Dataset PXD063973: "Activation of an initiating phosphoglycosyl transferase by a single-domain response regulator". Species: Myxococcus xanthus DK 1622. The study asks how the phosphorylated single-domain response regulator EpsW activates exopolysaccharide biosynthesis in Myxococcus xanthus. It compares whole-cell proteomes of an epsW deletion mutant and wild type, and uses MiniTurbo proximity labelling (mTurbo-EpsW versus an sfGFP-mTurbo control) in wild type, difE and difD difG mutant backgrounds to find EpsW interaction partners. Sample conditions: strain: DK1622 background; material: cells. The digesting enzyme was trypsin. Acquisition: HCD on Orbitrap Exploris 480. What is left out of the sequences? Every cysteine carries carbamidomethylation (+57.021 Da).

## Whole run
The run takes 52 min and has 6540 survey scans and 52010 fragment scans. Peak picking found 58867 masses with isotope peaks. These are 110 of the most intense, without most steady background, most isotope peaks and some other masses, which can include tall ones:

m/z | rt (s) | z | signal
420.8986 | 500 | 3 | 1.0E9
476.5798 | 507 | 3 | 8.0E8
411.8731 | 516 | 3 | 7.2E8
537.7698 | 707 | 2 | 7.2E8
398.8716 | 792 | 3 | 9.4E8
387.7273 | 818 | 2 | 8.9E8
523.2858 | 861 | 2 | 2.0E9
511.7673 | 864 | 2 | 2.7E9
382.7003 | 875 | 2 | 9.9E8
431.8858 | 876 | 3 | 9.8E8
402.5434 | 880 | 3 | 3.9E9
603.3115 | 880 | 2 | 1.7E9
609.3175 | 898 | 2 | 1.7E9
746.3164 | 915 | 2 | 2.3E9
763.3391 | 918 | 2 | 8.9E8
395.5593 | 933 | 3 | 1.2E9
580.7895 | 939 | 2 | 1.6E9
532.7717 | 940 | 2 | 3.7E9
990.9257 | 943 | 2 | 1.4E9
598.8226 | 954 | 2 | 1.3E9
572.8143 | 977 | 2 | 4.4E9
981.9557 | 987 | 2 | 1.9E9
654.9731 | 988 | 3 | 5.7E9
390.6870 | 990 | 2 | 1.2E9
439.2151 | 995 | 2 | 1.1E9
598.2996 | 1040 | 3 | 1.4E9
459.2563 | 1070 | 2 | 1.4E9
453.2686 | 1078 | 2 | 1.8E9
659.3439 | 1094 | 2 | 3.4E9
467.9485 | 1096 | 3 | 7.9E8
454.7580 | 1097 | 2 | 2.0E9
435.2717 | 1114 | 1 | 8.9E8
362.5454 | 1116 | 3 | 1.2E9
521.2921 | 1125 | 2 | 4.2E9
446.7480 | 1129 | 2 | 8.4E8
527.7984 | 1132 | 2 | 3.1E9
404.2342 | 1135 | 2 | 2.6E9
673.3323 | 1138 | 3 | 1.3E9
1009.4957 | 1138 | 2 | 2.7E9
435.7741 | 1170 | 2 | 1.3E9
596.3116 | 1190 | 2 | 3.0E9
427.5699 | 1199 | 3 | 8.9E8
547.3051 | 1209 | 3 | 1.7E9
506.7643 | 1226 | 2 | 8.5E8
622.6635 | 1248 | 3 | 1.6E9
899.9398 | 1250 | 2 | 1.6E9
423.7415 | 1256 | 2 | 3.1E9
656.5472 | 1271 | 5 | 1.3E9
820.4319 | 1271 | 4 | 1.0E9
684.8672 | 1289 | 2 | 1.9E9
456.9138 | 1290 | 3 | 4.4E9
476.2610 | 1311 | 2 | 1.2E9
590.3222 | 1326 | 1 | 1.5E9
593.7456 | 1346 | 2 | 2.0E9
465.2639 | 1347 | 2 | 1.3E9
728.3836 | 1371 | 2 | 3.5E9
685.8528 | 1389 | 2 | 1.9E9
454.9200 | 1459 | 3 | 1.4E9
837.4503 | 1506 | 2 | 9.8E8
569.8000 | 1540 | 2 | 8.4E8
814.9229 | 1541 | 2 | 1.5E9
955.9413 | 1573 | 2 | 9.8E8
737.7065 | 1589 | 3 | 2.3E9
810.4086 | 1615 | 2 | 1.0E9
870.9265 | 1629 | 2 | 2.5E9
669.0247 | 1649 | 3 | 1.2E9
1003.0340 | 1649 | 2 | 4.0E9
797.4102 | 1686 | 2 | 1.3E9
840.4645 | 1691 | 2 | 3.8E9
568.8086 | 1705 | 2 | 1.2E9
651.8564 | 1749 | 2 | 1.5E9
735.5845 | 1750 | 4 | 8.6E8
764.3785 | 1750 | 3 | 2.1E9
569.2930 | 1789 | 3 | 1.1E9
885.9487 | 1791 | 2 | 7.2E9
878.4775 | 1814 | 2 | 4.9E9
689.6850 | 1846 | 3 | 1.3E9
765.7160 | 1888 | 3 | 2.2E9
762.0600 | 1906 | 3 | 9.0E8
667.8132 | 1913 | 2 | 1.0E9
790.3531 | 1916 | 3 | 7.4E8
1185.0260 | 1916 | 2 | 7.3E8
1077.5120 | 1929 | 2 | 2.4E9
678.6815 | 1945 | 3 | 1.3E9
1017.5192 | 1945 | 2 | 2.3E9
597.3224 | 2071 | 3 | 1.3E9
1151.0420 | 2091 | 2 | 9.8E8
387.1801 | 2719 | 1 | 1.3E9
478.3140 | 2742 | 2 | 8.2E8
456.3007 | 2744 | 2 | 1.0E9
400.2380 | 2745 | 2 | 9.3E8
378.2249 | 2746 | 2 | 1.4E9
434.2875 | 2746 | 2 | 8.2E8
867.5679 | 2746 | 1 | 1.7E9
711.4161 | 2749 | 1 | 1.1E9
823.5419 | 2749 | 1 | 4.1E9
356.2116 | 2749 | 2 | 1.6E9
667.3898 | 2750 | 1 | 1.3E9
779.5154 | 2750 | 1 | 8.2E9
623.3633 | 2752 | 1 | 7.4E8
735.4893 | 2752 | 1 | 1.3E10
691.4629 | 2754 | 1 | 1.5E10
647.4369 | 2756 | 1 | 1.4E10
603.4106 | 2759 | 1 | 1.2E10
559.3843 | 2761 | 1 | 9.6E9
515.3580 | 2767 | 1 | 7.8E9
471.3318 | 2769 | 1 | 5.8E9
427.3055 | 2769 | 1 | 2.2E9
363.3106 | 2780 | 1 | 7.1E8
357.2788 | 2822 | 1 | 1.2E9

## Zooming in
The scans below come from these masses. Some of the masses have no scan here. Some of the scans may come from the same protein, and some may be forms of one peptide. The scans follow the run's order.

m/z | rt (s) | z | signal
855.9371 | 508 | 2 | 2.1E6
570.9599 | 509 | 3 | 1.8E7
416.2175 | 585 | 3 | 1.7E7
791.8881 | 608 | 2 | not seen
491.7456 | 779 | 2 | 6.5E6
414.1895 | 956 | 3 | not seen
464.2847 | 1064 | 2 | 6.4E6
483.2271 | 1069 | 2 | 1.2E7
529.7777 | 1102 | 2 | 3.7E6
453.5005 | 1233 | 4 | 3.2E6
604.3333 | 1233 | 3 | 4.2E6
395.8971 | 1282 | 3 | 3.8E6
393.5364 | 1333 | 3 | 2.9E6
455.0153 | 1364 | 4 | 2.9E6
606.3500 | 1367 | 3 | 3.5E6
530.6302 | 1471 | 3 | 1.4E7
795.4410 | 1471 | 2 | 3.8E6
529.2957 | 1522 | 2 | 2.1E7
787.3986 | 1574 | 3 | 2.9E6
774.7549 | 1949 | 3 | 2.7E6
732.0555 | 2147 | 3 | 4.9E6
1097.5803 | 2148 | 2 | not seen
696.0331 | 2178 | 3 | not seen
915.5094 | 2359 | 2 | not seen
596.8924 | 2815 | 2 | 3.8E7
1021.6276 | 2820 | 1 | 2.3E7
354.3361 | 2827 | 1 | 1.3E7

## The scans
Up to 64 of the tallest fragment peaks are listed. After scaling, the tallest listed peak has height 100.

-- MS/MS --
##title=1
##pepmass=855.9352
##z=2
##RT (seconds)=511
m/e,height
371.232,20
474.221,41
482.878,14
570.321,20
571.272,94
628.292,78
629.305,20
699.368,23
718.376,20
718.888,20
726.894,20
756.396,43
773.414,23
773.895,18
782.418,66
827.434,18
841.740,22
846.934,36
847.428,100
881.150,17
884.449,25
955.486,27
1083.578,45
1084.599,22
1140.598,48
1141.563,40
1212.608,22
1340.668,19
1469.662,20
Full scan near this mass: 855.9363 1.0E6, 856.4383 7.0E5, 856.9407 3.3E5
Best hit: KLEQAEQQKGPPTQE
ID confidence: 99%
Explained peaks: b3 (371.232), y4 (474.221), b5 (570.321), y5 (571.272), y6 (628.292), b6 (699.368), b13²⁺ (718.376), y7 (756.396), b14-H2O²⁺ (773.414), b14-NH3²⁺ (773.895), b14²⁺ (782.418), b7 (827.434), precursor-H2O²⁺ (846.934), precursor-NH3²⁺ (847.428), y8 (884.449), b8 (955.486), b9 (1083.578), b10 (1140.598), y10 (1141.563), y11 (1212.608), y12 (1340.668), y13 (1469.662)

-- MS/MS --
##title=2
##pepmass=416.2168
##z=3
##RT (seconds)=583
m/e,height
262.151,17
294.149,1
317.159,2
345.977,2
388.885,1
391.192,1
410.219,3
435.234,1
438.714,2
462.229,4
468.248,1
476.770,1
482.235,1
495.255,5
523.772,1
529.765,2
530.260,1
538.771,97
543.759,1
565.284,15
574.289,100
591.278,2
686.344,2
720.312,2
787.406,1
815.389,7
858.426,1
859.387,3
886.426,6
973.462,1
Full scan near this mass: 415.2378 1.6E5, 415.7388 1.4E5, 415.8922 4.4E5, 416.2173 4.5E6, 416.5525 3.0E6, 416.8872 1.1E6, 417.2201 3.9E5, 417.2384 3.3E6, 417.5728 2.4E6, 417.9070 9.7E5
Best hit: VASIREEAESR
ID confidence: 99%
Explained peaks: y2 (262.151), y3 (391.192), precursor-H2O³⁺ (410.219), y7²⁺ (438.714), y4 (462.229), y8²⁺ (495.255), y9-H2O²⁺ (529.765), y9-NH3²⁺ (530.260), y9²⁺ (538.771), y10-H2O²⁺ (565.284), y10²⁺ (574.289), y5 (591.278), y6 (720.312), y7-NH3 (859.387)

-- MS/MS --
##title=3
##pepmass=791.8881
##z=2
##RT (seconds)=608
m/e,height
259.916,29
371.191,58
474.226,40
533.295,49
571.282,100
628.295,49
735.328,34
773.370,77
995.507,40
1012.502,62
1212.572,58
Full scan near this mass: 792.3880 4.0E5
Relative to scan 1, the neutral mass is about 128.09 Da lighter. The peaks in common include scan 1's y4 and y6. Shifted by that mass: that scan's b6 to 571.282 (b5 here), b10 to 1012.502 (b9 here), y12 to 1212.572 (y11 here).
Best hit: LEQAEQQKGPPTQE
ID confidence: 90%
Explained peaks: b3 (371.191), y4 (474.226), b5 (571.282), y6 (628.295), b9 (1012.502), y11 (1212.572)

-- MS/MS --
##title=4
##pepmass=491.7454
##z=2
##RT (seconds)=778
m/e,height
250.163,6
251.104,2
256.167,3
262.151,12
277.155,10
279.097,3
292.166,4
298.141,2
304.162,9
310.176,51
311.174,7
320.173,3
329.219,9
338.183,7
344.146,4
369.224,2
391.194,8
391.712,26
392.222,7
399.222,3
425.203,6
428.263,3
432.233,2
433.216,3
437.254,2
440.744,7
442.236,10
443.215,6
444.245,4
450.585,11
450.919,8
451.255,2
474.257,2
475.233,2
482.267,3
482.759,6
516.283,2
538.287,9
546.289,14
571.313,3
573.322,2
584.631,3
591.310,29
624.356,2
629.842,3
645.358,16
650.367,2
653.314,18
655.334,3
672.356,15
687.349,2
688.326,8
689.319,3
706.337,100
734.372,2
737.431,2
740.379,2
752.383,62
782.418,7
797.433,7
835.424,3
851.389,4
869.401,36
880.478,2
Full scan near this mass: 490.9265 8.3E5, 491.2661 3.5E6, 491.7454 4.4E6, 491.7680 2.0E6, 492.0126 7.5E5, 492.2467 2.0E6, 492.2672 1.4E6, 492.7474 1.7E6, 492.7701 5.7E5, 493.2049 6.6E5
Best hit: LYDTVESR
ID confidence: 99%
Explained peaks: y2 (262.151), b2 (277.155), y3 (391.194), y5 (591.310), y6-H2O (688.326), y6 (706.337), y7-H2O (851.389), y7 (869.401)
Likely also present: TKVDIDYK, charge 2, m/z 491.27; its peaks: y2 (310.176), b3 (329.219), y3 (425.203), b4 (444.245), y4 (538.287), y5 (653.314), b6 (672.356), y6 (752.383), b7 (835.424), y7 (880.478)

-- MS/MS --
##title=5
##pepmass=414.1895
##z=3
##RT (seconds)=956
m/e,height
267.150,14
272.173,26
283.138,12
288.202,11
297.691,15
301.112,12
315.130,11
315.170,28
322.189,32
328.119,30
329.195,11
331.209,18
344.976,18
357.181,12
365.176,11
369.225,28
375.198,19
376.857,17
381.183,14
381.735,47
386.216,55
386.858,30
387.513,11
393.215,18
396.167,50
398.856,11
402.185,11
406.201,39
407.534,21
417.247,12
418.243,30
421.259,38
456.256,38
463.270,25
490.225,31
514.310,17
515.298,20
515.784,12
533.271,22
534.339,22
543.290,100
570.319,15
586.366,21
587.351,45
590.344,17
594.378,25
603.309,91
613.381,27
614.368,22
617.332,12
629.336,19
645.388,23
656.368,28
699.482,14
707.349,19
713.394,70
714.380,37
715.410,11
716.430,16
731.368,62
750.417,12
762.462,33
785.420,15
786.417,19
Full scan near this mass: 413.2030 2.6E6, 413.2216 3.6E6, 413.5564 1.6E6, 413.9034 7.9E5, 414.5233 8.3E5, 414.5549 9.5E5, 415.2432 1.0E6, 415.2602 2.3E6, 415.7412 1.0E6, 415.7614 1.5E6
Best hit: unidentified
Seems to contain ions of: LGLSSPPR, charge 2, m/z 413.74; its peaks: y2 (272.173), y3 (369.225), y4 (456.256), y5 (543.290), y6 (656.368), y7 (713.394)

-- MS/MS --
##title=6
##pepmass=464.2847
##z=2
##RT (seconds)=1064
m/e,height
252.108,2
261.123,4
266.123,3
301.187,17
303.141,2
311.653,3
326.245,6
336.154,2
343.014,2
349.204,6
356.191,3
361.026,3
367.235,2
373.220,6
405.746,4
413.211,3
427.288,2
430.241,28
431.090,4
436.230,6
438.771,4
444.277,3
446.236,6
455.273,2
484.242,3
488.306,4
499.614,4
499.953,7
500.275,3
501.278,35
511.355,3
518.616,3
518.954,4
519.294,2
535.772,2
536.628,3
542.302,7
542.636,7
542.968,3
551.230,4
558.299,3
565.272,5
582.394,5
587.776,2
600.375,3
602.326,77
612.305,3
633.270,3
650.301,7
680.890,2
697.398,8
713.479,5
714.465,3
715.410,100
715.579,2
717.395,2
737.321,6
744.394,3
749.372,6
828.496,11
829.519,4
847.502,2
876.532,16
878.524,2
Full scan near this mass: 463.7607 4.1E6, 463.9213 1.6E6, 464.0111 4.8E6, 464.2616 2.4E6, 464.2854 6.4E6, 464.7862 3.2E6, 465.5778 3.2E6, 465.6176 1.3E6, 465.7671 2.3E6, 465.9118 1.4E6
Best hit: VLLTAGPTR
ID confidence: 99%
Explained peaks: b3 (326.245), y7-H2O²⁺ (349.204), y3-NH3 (356.191), y3 (373.220), y8-H2O²⁺ (405.746), y4-NH3 (413.211), b4 (427.288), y4 (430.241), y5 (501.278), y6 (602.326), y7-H2O (697.398), y7 (715.410), y8 (828.496)

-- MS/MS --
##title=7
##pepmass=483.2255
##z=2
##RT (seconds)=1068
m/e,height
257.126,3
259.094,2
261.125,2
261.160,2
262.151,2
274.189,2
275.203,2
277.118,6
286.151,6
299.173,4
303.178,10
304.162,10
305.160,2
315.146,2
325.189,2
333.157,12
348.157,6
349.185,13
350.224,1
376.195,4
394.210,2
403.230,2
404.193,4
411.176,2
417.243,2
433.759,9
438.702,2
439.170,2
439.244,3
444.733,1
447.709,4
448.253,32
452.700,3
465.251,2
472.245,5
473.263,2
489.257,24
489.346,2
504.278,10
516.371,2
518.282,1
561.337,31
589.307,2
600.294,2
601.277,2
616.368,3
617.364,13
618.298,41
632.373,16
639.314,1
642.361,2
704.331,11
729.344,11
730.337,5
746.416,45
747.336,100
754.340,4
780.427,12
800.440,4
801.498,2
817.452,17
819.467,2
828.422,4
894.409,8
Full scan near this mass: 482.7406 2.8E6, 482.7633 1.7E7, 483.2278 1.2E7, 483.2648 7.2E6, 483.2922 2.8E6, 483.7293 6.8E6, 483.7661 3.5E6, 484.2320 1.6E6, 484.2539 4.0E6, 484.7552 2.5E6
Best hit: AFEEWQR
ID confidence: 99%
Explained peaks: y2-NH3 (286.151), y2 (303.178), b3 (348.157), y6-H2O²⁺ (438.702), y6²⁺ (447.709), y3 (489.257), y4-H2O (600.294), y4-NH3 (601.277), y4 (618.298), y5-H2O (729.344), y5 (747.336), y6 (894.409)

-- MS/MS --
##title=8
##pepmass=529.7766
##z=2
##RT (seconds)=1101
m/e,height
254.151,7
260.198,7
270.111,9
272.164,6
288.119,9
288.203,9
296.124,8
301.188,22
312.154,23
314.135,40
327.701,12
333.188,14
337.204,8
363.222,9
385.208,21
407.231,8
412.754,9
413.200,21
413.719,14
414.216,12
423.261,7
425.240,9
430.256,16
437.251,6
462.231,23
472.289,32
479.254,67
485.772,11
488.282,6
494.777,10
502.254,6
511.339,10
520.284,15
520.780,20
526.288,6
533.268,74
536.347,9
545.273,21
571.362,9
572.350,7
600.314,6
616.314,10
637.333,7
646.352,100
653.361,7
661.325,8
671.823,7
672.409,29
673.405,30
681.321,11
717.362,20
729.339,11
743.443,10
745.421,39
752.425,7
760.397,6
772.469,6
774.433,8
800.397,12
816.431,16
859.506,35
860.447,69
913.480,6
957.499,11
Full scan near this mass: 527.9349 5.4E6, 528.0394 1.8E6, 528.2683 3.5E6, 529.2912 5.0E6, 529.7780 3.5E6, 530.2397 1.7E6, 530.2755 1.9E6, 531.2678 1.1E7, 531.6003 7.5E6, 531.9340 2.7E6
Best hit: TPDVLAEASR
ID confidence: 99%
Explained peaks: b3-H2O (296.124), int. PDV (312.154), b3 (314.135), y3 (333.188), a4 (385.208), b4 (413.200), int. PDVL (425.240), y4 (462.231), y9²⁺ (479.254), b5 (526.288), y5 (533.268), y6 (646.352), y7 (745.421), y8 (860.447), y9 (957.499)
Likely also present: AESVHLYLK, charge 2, m/z 530.30; its peaks: y2 (260.198), b3 (288.119), y3 (423.261), y4 (536.347), b6 (637.333), y5 (673.405), y6 (772.469), b7 (800.397), y7 (859.506), b8 (913.480)

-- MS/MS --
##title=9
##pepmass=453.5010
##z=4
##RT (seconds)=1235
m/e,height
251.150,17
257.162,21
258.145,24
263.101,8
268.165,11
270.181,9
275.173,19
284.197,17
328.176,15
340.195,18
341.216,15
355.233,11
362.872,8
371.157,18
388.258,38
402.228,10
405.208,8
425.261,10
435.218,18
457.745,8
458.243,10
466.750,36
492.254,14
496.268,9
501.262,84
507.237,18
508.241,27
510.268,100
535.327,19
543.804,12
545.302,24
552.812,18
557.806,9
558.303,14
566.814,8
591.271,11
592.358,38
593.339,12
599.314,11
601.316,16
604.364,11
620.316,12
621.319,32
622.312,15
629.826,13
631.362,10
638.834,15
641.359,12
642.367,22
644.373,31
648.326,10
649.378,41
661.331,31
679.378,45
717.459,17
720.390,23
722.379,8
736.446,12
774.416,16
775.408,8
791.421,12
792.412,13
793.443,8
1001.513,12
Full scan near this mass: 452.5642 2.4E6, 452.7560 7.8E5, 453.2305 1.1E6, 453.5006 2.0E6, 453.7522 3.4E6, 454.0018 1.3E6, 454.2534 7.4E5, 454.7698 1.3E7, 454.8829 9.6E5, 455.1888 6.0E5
Best hit: EIIRHPGESISGFIQK
ID confidence: 99%
Explained peaks: y2-H2O (257.162), y2-NH3 (258.145), y4²⁺ (268.165), y2 (275.173), y6²⁺ (340.195), int. PGES (371.157), y3 (388.258), b7²⁺ (402.228), b8-H2O²⁺ (457.745), b8-NH3²⁺ (458.243), b8²⁺ (466.750), y9-NH3²⁺ (496.268), b9-H2O²⁺ (501.262), b9²⁺ (510.268), y4 (535.327), b10-H2O²⁺ (557.806), b10-NH3²⁺ (558.303), b10²⁺ (566.814), b11-H2O²⁺ (601.316), b12-H2O²⁺ (629.826), b5-H2O (631.362), b12²⁺ (638.834), b5 (649.378), y6 (679.378), b9-H2O (1001.513)

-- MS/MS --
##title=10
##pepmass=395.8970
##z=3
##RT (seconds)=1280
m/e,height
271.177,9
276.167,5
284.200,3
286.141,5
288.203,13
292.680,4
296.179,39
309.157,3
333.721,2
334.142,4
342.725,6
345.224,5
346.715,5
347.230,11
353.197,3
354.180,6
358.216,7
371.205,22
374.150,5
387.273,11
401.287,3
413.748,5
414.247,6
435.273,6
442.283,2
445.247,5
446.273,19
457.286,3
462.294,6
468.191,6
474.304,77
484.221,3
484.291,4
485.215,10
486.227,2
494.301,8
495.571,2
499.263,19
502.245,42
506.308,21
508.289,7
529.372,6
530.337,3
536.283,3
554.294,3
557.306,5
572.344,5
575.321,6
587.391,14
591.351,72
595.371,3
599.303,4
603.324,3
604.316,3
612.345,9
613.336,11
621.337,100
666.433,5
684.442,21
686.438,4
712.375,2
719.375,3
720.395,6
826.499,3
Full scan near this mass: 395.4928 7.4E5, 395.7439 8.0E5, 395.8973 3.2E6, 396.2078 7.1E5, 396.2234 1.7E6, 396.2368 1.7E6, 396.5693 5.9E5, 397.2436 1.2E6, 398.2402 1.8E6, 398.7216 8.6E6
Best hit: KNQMPLSVLR
ID confidence: 99%
Explained peaks: y2-NH3 (271.177), y2 (288.203), y6-H2O²⁺ (333.721), y6²⁺ (342.725), b3-H2O (353.197), b3-NH3 (354.180), b3 (371.205), int. NQM (374.150), y3 (387.273), y4 (474.304), b4-NH3 (485.215), b4 (502.245), y5 (587.391), b5 (599.303), y6-H2O (666.433), y6 (684.442)

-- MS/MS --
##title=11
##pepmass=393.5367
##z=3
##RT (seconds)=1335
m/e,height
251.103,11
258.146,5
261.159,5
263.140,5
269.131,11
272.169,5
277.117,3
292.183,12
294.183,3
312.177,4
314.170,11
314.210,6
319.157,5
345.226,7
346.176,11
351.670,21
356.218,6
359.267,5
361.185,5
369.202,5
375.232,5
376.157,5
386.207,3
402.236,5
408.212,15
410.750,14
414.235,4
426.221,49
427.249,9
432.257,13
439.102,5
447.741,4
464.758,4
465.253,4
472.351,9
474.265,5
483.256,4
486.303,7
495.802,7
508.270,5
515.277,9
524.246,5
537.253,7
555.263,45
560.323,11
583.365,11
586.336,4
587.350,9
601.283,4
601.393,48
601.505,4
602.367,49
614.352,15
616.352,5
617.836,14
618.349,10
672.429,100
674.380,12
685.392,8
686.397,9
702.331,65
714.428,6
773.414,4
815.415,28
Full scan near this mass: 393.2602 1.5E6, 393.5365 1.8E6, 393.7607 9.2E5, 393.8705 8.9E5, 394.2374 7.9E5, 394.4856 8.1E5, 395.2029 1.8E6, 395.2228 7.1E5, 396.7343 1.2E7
Best hit: YSLLFEGGHR
ID confidence: 99%
Explained peaks: b2 (251.103), y5-H2O²⁺ (269.131), y2 (312.177), int. SLL (314.210), b3-H2O (346.176), y6²⁺ (351.670), y3 (369.202), y7²⁺ (408.212), y4 (426.221), y8²⁺ (464.758), y9²⁺ (508.270), y5-H2O (537.253), y5 (555.263), y6 (702.331), y7 (815.415)

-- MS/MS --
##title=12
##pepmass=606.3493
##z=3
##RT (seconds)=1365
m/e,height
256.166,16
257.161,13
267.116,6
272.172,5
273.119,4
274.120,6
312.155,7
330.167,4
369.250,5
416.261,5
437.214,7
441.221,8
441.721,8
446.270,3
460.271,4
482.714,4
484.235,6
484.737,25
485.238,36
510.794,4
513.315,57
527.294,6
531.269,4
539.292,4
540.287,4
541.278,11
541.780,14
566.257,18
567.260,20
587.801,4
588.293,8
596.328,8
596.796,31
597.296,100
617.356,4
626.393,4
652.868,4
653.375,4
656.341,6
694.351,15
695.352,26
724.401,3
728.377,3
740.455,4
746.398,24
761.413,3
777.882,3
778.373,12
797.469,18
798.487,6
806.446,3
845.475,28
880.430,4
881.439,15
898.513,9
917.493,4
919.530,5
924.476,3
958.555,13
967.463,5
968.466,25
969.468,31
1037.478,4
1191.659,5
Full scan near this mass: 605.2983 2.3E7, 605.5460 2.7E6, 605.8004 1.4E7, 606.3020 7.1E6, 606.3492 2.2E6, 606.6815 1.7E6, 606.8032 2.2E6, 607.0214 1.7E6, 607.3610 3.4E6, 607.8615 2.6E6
Best hit: VKHVVENLTGNLPALGR
ID confidence: 90%
Explained peaks: y5²⁺ (257.161), y4 (416.261), b8²⁺ (460.271), b9²⁺ (510.794), y5 (513.315), b11²⁺ (596.328), y6 (626.393), b12²⁺ (652.868), b12²⁺ isotope (653.375), y7 (740.455), y8 (797.469), b7 (806.446), y9 (898.513), b8 (919.530), b11 (1191.659)
Likely also present: ELSWKEFDR, charge 2, m/z 605.30; its peaks: b3 (330.167), y3 (437.214), y4 (566.257), y5 (694.351), y6 (880.430), y7 (967.463)

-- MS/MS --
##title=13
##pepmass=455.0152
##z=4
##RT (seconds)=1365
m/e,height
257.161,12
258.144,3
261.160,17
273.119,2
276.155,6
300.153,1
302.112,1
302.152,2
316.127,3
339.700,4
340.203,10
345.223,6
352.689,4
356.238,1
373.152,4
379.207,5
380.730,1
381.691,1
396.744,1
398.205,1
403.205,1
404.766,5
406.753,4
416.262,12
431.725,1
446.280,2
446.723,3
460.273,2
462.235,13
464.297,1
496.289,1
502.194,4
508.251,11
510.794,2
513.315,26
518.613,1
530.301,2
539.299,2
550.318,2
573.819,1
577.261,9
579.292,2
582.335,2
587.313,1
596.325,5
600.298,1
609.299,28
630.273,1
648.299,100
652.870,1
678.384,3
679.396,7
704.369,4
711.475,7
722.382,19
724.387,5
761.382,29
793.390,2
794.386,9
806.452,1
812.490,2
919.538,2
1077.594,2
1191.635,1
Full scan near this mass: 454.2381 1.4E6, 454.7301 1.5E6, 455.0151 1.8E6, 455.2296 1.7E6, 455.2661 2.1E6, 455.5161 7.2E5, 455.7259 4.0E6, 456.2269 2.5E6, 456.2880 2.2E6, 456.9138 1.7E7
The same neutral mass as scan 12, in a different charge state and at about the same time. The peaks in common include that scan's b8²⁺, b9²⁺, b11, b11²⁺, b12²⁺, y4, y5 and y5²⁺.
Best hit: VKHVVENLTGNLPALGR
ID confidence: 99%
Explained peaks: y5²⁺ (257.161), y3 (345.223), y4 (416.262), b4-H2O (446.280), b8²⁺ (460.273), b4 (464.297), y5-NH3 (496.289), b9²⁺ (510.794), y5 (513.315), b10-H2O²⁺ (530.301), b10²⁺ (539.299), b11-H2O²⁺ (587.313), b11²⁺ (596.325), b12²⁺ (652.870), b7 (806.452), b8 (919.538), b10 (1077.594), b11 (1191.635)
Likely also present: FLADWEK, charge 2, m/z 454.73; its peaks: b2 (261.160), y2 (276.155), y3 (462.235), y4 (577.261), y5 (648.299), y6 (761.382)

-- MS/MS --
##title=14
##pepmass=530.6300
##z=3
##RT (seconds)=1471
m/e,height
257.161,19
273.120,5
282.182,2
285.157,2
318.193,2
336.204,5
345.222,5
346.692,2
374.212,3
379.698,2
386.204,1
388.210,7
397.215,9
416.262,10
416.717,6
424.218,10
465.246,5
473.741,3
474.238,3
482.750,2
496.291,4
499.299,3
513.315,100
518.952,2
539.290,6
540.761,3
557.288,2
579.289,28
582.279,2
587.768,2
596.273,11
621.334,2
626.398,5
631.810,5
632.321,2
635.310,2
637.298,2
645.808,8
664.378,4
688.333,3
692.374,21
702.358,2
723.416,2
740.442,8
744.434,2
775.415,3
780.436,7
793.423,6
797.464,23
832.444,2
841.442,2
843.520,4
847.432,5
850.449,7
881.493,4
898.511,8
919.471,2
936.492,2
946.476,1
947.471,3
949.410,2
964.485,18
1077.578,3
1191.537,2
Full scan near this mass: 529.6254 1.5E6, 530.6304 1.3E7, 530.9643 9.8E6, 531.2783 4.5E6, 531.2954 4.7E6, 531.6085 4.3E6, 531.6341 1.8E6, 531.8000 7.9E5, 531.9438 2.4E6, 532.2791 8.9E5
Against scan 12, the neutral mass is about 227.16 Da lighter. The peaks in common include that scan's y4, y5, y5²⁺, y6, y7, y8 and y9. Shifted by that mass, divided by the ion's charge: scan 12's b7 to 579.289 (b5 here), b8 to 692.374 (b6 here), b8²⁺ to 346.692 (b6²⁺ here), b9²⁺ to 397.215 (b7²⁺ here), b11 to 964.485 (b9 here).
Best hit: HVVENLTGNLPALGR
ID confidence: 99%
Explained peaks: y5²⁺ (257.161), int. TGN (273.120), int. LPA (282.182), int. GNL (285.157), b3-H2O (318.193), b3 (336.204), y3 (345.222), b6²⁺ (346.692), int. NLTG (386.204), b7-H2O²⁺ (388.210), b7²⁺ (397.215), y4 (416.262), b8-H2O²⁺ (416.717), b4 (465.246), b9-H2O²⁺ (473.741), b9-NH3²⁺ (474.238), b9²⁺ (482.750), y5-NH3 (496.291), y5 (513.315), b10²⁺ (539.290), b5 (579.289), y6 (626.398), a6 (664.378), b6 (692.374), y7-NH3 (723.416), y7 (740.442), b7-H2O (775.415), y8-NH3 (780.436), b7 (793.423), y8 (797.464), b8 (850.449), y9-NH3 (881.493), y9 (898.511), a9 (936.492), b9-H2O (946.476), b9 (964.485), b10 (1077.578)

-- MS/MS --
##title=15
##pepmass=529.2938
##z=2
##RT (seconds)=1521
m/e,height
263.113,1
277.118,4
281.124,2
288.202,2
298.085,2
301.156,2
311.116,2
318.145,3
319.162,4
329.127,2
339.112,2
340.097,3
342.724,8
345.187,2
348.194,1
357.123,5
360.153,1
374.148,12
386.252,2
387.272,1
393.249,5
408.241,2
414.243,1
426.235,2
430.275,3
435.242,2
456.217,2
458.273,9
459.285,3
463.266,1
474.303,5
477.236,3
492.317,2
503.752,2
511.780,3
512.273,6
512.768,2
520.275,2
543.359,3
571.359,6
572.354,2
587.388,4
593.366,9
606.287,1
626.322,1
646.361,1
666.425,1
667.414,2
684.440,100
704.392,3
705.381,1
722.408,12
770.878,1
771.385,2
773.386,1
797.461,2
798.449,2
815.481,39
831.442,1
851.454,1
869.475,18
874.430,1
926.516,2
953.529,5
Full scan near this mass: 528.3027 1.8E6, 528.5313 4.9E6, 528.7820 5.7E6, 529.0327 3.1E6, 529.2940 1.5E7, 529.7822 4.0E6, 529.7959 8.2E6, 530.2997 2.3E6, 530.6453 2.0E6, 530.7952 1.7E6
Relative to scan 10, this peptide measures about 128.10 Da lighter. Recurring here: scan 10's y2, y3, y4, y5, y6 and y6²⁺. Shifted by that mass: scan 10's b4 to 374.148 (b3 here).
Best hit: NQMPLSVLR
ID confidence: 99%
Explained peaks: y2 (288.202), y6²⁺ (342.724), b3-NH3 (357.123), b3 (374.148), y3 (387.272), y7²⁺ (408.241), y8-H2O²⁺ (463.266), y4 (474.303), y5 (587.388), y6-H2O (666.425), y6-NH3 (667.414), y6 (684.440), y7-NH3 (798.449), y7 (815.481), y8-NH3 (926.516)

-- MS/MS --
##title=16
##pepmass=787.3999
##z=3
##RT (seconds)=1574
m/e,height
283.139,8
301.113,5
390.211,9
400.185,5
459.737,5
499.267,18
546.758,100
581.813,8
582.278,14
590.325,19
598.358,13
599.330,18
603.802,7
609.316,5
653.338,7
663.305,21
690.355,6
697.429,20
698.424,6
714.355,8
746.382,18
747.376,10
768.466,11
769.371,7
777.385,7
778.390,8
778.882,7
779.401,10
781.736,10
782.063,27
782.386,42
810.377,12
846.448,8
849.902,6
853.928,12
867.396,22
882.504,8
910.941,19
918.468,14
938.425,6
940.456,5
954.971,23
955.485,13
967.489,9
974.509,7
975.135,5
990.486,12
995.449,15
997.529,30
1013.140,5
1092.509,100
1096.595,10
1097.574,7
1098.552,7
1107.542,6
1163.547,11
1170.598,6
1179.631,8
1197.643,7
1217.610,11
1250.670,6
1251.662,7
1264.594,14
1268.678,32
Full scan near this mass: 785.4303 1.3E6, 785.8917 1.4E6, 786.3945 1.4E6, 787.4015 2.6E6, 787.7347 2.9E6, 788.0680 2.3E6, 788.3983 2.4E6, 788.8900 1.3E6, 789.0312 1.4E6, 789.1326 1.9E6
Best hit: KGLDAIVANDVTAPGAGFGTDTNR
ID confidence: 99%
Explained peaks: int. PGAG (283.139), int. AND (301.113), y3 (390.211), int. VAND (400.185), b10²⁺ (499.267), y11²⁺ (546.758), y12²⁺ (582.278), b12-H2O²⁺ (590.325), b6 (598.358), b12²⁺ (599.330), y6 (663.305), b7 (697.429), b8 (768.466), precursor-NH3³⁺ (781.736), y7 (810.377), y8 (867.396), b9 (882.504), y9 (938.425), y10 (995.449), b10 (997.529), y11 (1092.509), b11 (1096.595), y23-H2O²⁺ (1107.542), y12 (1163.547), b12-H2O (1179.631), b12 (1197.643), b13-H2O (1250.670), b13-NH3 (1251.662), y13 (1264.594), b13 (1268.678)

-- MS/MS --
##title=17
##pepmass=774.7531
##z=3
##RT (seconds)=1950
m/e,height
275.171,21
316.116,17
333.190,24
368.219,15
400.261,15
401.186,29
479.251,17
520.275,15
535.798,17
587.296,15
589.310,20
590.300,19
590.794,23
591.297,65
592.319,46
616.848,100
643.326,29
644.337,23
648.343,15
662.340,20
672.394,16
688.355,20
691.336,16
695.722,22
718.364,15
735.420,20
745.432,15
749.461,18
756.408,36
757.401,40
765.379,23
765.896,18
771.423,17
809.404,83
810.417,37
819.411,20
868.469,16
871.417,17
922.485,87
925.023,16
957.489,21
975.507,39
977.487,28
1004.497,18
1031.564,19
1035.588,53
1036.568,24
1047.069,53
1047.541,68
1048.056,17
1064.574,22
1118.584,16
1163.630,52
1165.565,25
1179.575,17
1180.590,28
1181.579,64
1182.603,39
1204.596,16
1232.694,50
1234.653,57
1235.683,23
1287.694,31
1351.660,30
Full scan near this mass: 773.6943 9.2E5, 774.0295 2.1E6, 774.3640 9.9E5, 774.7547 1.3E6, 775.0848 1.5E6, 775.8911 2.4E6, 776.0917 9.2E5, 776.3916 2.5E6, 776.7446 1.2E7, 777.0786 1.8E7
Best hit: TKEDLTSVTLAQIIFEEEKK
ID confidence: 99%
Explained peaks: b9-H2O²⁺ (479.251), b10-H2O²⁺ (535.798), b5 (587.296), b12²⁺ (644.337), y5 (662.340), b6 (688.355), y6 (809.404), y15²⁺ (868.469), y7 (922.485), y16²⁺ (925.023), b9-H2O (957.489), b9 (975.507), y8 (1035.588), y18²⁺ (1047.069), y9 (1163.630), y10 (1234.653), b12 (1287.694)
Likely also present: EGEPADSLYVLVAGK, charge 2, m/z 774.40; its peaks: y3 (275.171), b3 (316.116), y7 (749.461), y12 (1232.694)

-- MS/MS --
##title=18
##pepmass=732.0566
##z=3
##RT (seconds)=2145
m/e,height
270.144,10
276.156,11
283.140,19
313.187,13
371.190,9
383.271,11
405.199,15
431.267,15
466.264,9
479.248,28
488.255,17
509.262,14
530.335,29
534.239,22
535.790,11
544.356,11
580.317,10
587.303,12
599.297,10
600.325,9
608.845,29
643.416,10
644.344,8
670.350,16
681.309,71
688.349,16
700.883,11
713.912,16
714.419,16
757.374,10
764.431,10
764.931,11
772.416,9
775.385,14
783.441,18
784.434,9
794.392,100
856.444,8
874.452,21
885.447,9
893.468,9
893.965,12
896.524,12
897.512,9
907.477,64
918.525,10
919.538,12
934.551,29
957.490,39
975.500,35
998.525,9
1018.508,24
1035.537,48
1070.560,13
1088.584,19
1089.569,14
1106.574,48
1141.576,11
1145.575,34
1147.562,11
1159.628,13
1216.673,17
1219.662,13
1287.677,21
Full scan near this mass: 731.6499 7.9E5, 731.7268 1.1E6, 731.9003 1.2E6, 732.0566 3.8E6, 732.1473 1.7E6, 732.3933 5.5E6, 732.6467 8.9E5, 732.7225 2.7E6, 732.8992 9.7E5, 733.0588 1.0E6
Relative to scan 17, this peptide measures about 128.09 Da lighter. Recurring here: that scan's b5, b6, b9, b12 and b12²⁺. Moved by the same mass: that scan's y5 to 534.239 (y4 here), y6 to 681.309 (y5 here), y7 to 794.392 (y6 here), y9 to 1035.537 (y8 here), y10 to 1106.574 (y9 here).
Best hit: TKEDLTSVTLAQIIFEEEK
ID confidence: 99%
Explained peaks: y2 (276.156), int. LAQ (313.187), y3 (405.199), b9-H2O²⁺ (479.248), b9²⁺ (488.255), y8-H2O²⁺ (509.262), y4 (534.239), b10-H2O²⁺ (535.790), b11²⁺ (580.317), b5 (587.303), b12²⁺ (644.344), y5 (681.309), b6 (688.349), b13²⁺ (700.883), b7-H2O (757.374), b7 (775.385), y6 (794.392), b8-H2O (856.444), b8 (874.452), y7 (907.477), b9-H2O (957.490), b9 (975.500), y8-NH3 (1018.508), y8 (1035.537), b10 (1088.584), y9 (1106.574), b11 (1159.628), y10 (1219.662), b12 (1287.677)

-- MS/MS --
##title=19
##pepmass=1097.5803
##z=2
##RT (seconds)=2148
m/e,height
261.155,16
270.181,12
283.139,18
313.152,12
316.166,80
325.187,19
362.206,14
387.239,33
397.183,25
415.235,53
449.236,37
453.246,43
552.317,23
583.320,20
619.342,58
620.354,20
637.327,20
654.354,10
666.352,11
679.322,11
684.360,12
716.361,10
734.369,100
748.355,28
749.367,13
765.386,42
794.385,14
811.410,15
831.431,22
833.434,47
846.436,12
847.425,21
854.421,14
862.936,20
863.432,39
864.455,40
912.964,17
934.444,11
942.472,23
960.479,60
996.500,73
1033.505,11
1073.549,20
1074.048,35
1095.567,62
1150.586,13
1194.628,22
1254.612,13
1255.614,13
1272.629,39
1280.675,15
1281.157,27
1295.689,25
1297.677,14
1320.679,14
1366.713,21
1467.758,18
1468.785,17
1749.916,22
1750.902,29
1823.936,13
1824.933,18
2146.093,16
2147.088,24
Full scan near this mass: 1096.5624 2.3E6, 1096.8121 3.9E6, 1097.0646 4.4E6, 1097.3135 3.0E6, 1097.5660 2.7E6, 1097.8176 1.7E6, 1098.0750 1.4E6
Best hit: TKEDLTSVTLAQIIFEEEK
ID confidence: 60%
Runners-up: LM[+15.9949]EVTRLRDTPILTFMNK, probability 5%
Another sequence also explains some of the peaks.
Explained peaks (top candidate): y6 (794.385), y11 (1320.679)

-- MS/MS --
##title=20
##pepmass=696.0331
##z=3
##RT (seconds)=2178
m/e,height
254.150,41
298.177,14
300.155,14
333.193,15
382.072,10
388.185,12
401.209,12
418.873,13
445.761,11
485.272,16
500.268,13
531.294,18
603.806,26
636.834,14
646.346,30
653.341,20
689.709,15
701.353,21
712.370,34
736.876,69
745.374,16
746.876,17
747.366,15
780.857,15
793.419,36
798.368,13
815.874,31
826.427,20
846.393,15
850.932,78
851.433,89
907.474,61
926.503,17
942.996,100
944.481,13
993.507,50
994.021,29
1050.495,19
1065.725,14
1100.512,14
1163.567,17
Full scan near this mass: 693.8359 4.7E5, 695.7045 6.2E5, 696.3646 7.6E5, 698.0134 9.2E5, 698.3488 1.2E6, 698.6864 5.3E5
Best hit: unidentified

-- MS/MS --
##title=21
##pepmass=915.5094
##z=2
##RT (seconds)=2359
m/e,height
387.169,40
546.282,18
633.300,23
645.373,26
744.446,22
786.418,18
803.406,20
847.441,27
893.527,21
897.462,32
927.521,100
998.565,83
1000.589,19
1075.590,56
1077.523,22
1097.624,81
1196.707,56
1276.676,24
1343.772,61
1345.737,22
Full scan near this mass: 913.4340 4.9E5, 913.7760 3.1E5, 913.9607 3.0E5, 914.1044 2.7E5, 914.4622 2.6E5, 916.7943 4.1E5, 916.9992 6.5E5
Best hit: WAEVFVVAPATADLLAR via the M+1 peak
ID confidence: 90%
Explained peaks: b3 (387.169), b5 (633.300), y9 (927.521), y10 (998.565), y11 (1097.624), y12 (1196.707), y13 (1343.772)

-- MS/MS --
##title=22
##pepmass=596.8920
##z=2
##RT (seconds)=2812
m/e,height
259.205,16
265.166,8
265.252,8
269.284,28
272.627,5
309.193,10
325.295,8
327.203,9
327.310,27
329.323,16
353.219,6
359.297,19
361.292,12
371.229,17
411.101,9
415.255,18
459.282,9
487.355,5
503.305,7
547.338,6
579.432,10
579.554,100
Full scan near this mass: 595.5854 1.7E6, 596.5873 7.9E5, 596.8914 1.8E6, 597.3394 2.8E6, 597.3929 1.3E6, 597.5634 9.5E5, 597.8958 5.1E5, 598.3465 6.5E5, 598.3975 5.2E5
Best hit: unknown

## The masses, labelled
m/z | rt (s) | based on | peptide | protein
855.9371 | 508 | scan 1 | KLEQAEQQKGPPTQE | Transcriptional regulator (Q1D072)
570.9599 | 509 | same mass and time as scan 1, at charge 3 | KLEQAEQQKGPPTQE | Transcriptional regulator (Q1D072)
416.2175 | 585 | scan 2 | VASIREEAESR | Transcriptional regulator (Q1D072)
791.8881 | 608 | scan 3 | LEQAEQQKGPPTQE | Transcriptional regulator (Q1D072)
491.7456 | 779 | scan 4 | LYDTVESR | Transcriptional regulator (Q1D072)
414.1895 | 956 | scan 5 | no label | -
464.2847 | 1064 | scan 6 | VLLTAGPTR | coaBC
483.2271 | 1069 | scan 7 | AFEEWQR | Transcriptional regulator (Q1D072)
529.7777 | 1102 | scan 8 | TPDVLAEASR | coaBC
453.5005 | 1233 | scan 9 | EIIRHPGESISGFIQK | Transcriptional regulator (Q1D072)
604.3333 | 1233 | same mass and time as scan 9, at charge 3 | EIIRHPGESISGFIQK | Transcriptional regulator (Q1D072)
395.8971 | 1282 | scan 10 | KNQMPLSVLR | Transcriptional regulator (Q1D072)
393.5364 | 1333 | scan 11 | YSLLFEGGHR | Lipoprotein (Q1D364)
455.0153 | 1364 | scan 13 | VKHVVENLTGNLPALGR | Transcriptional regulator (Q1D072)
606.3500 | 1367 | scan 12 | VKHVVENLTGNLPALGR | Transcriptional regulator (Q1D072)
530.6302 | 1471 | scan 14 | HVVENLTGNLPALGR | Transcriptional regulator (Q1D072)
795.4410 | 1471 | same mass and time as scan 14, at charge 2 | HVVENLTGNLPALGR | Transcriptional regulator (Q1D072)
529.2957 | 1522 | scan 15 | NQMPLSVLR | Transcriptional regulator (Q1D072)
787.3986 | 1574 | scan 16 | KGLDAIVANDVTAPGAGFGTDTNR | coaBC
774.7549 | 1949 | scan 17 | TKEDLTSVTLAQIIFEEEKK | Transcriptional regulator (Q1D072)
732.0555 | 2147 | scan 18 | TKEDLTSVTLAQIIFEEEK | Transcriptional regulator (Q1D072)
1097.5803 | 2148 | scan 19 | TKEDLTSVTLAQIIFEEEK (uncertain) | Transcriptional regulator (Q1D072), if the peptide is right
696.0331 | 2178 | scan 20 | no label | -
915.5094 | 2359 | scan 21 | WAEVFVVAPATADLLAR via the M+1 peak | coaBC
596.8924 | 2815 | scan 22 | no label | -
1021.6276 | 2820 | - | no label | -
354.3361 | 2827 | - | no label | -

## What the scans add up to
- Scans 1, 2, 3, 4, 7, 9, 10, 12, 13, 14, 15, 17 and 18: 12 peptides of Transcriptional regulator (MXAN_5814, Q1D072). These scans cover residues 25-32, 56-101, 107-117, 168-174, 180-196 and 211-225 of its 225 residues. Scan 19 may belong here too.
- Scans 6, 8, 16 and 21: 4 peptides of Coenzyme A biosynthesis bifunctional protein CoaBC (coaBC, Q1D455). These scans cover residues 84-100, 194-202, 309-318 and 350-373 of its 406 residues.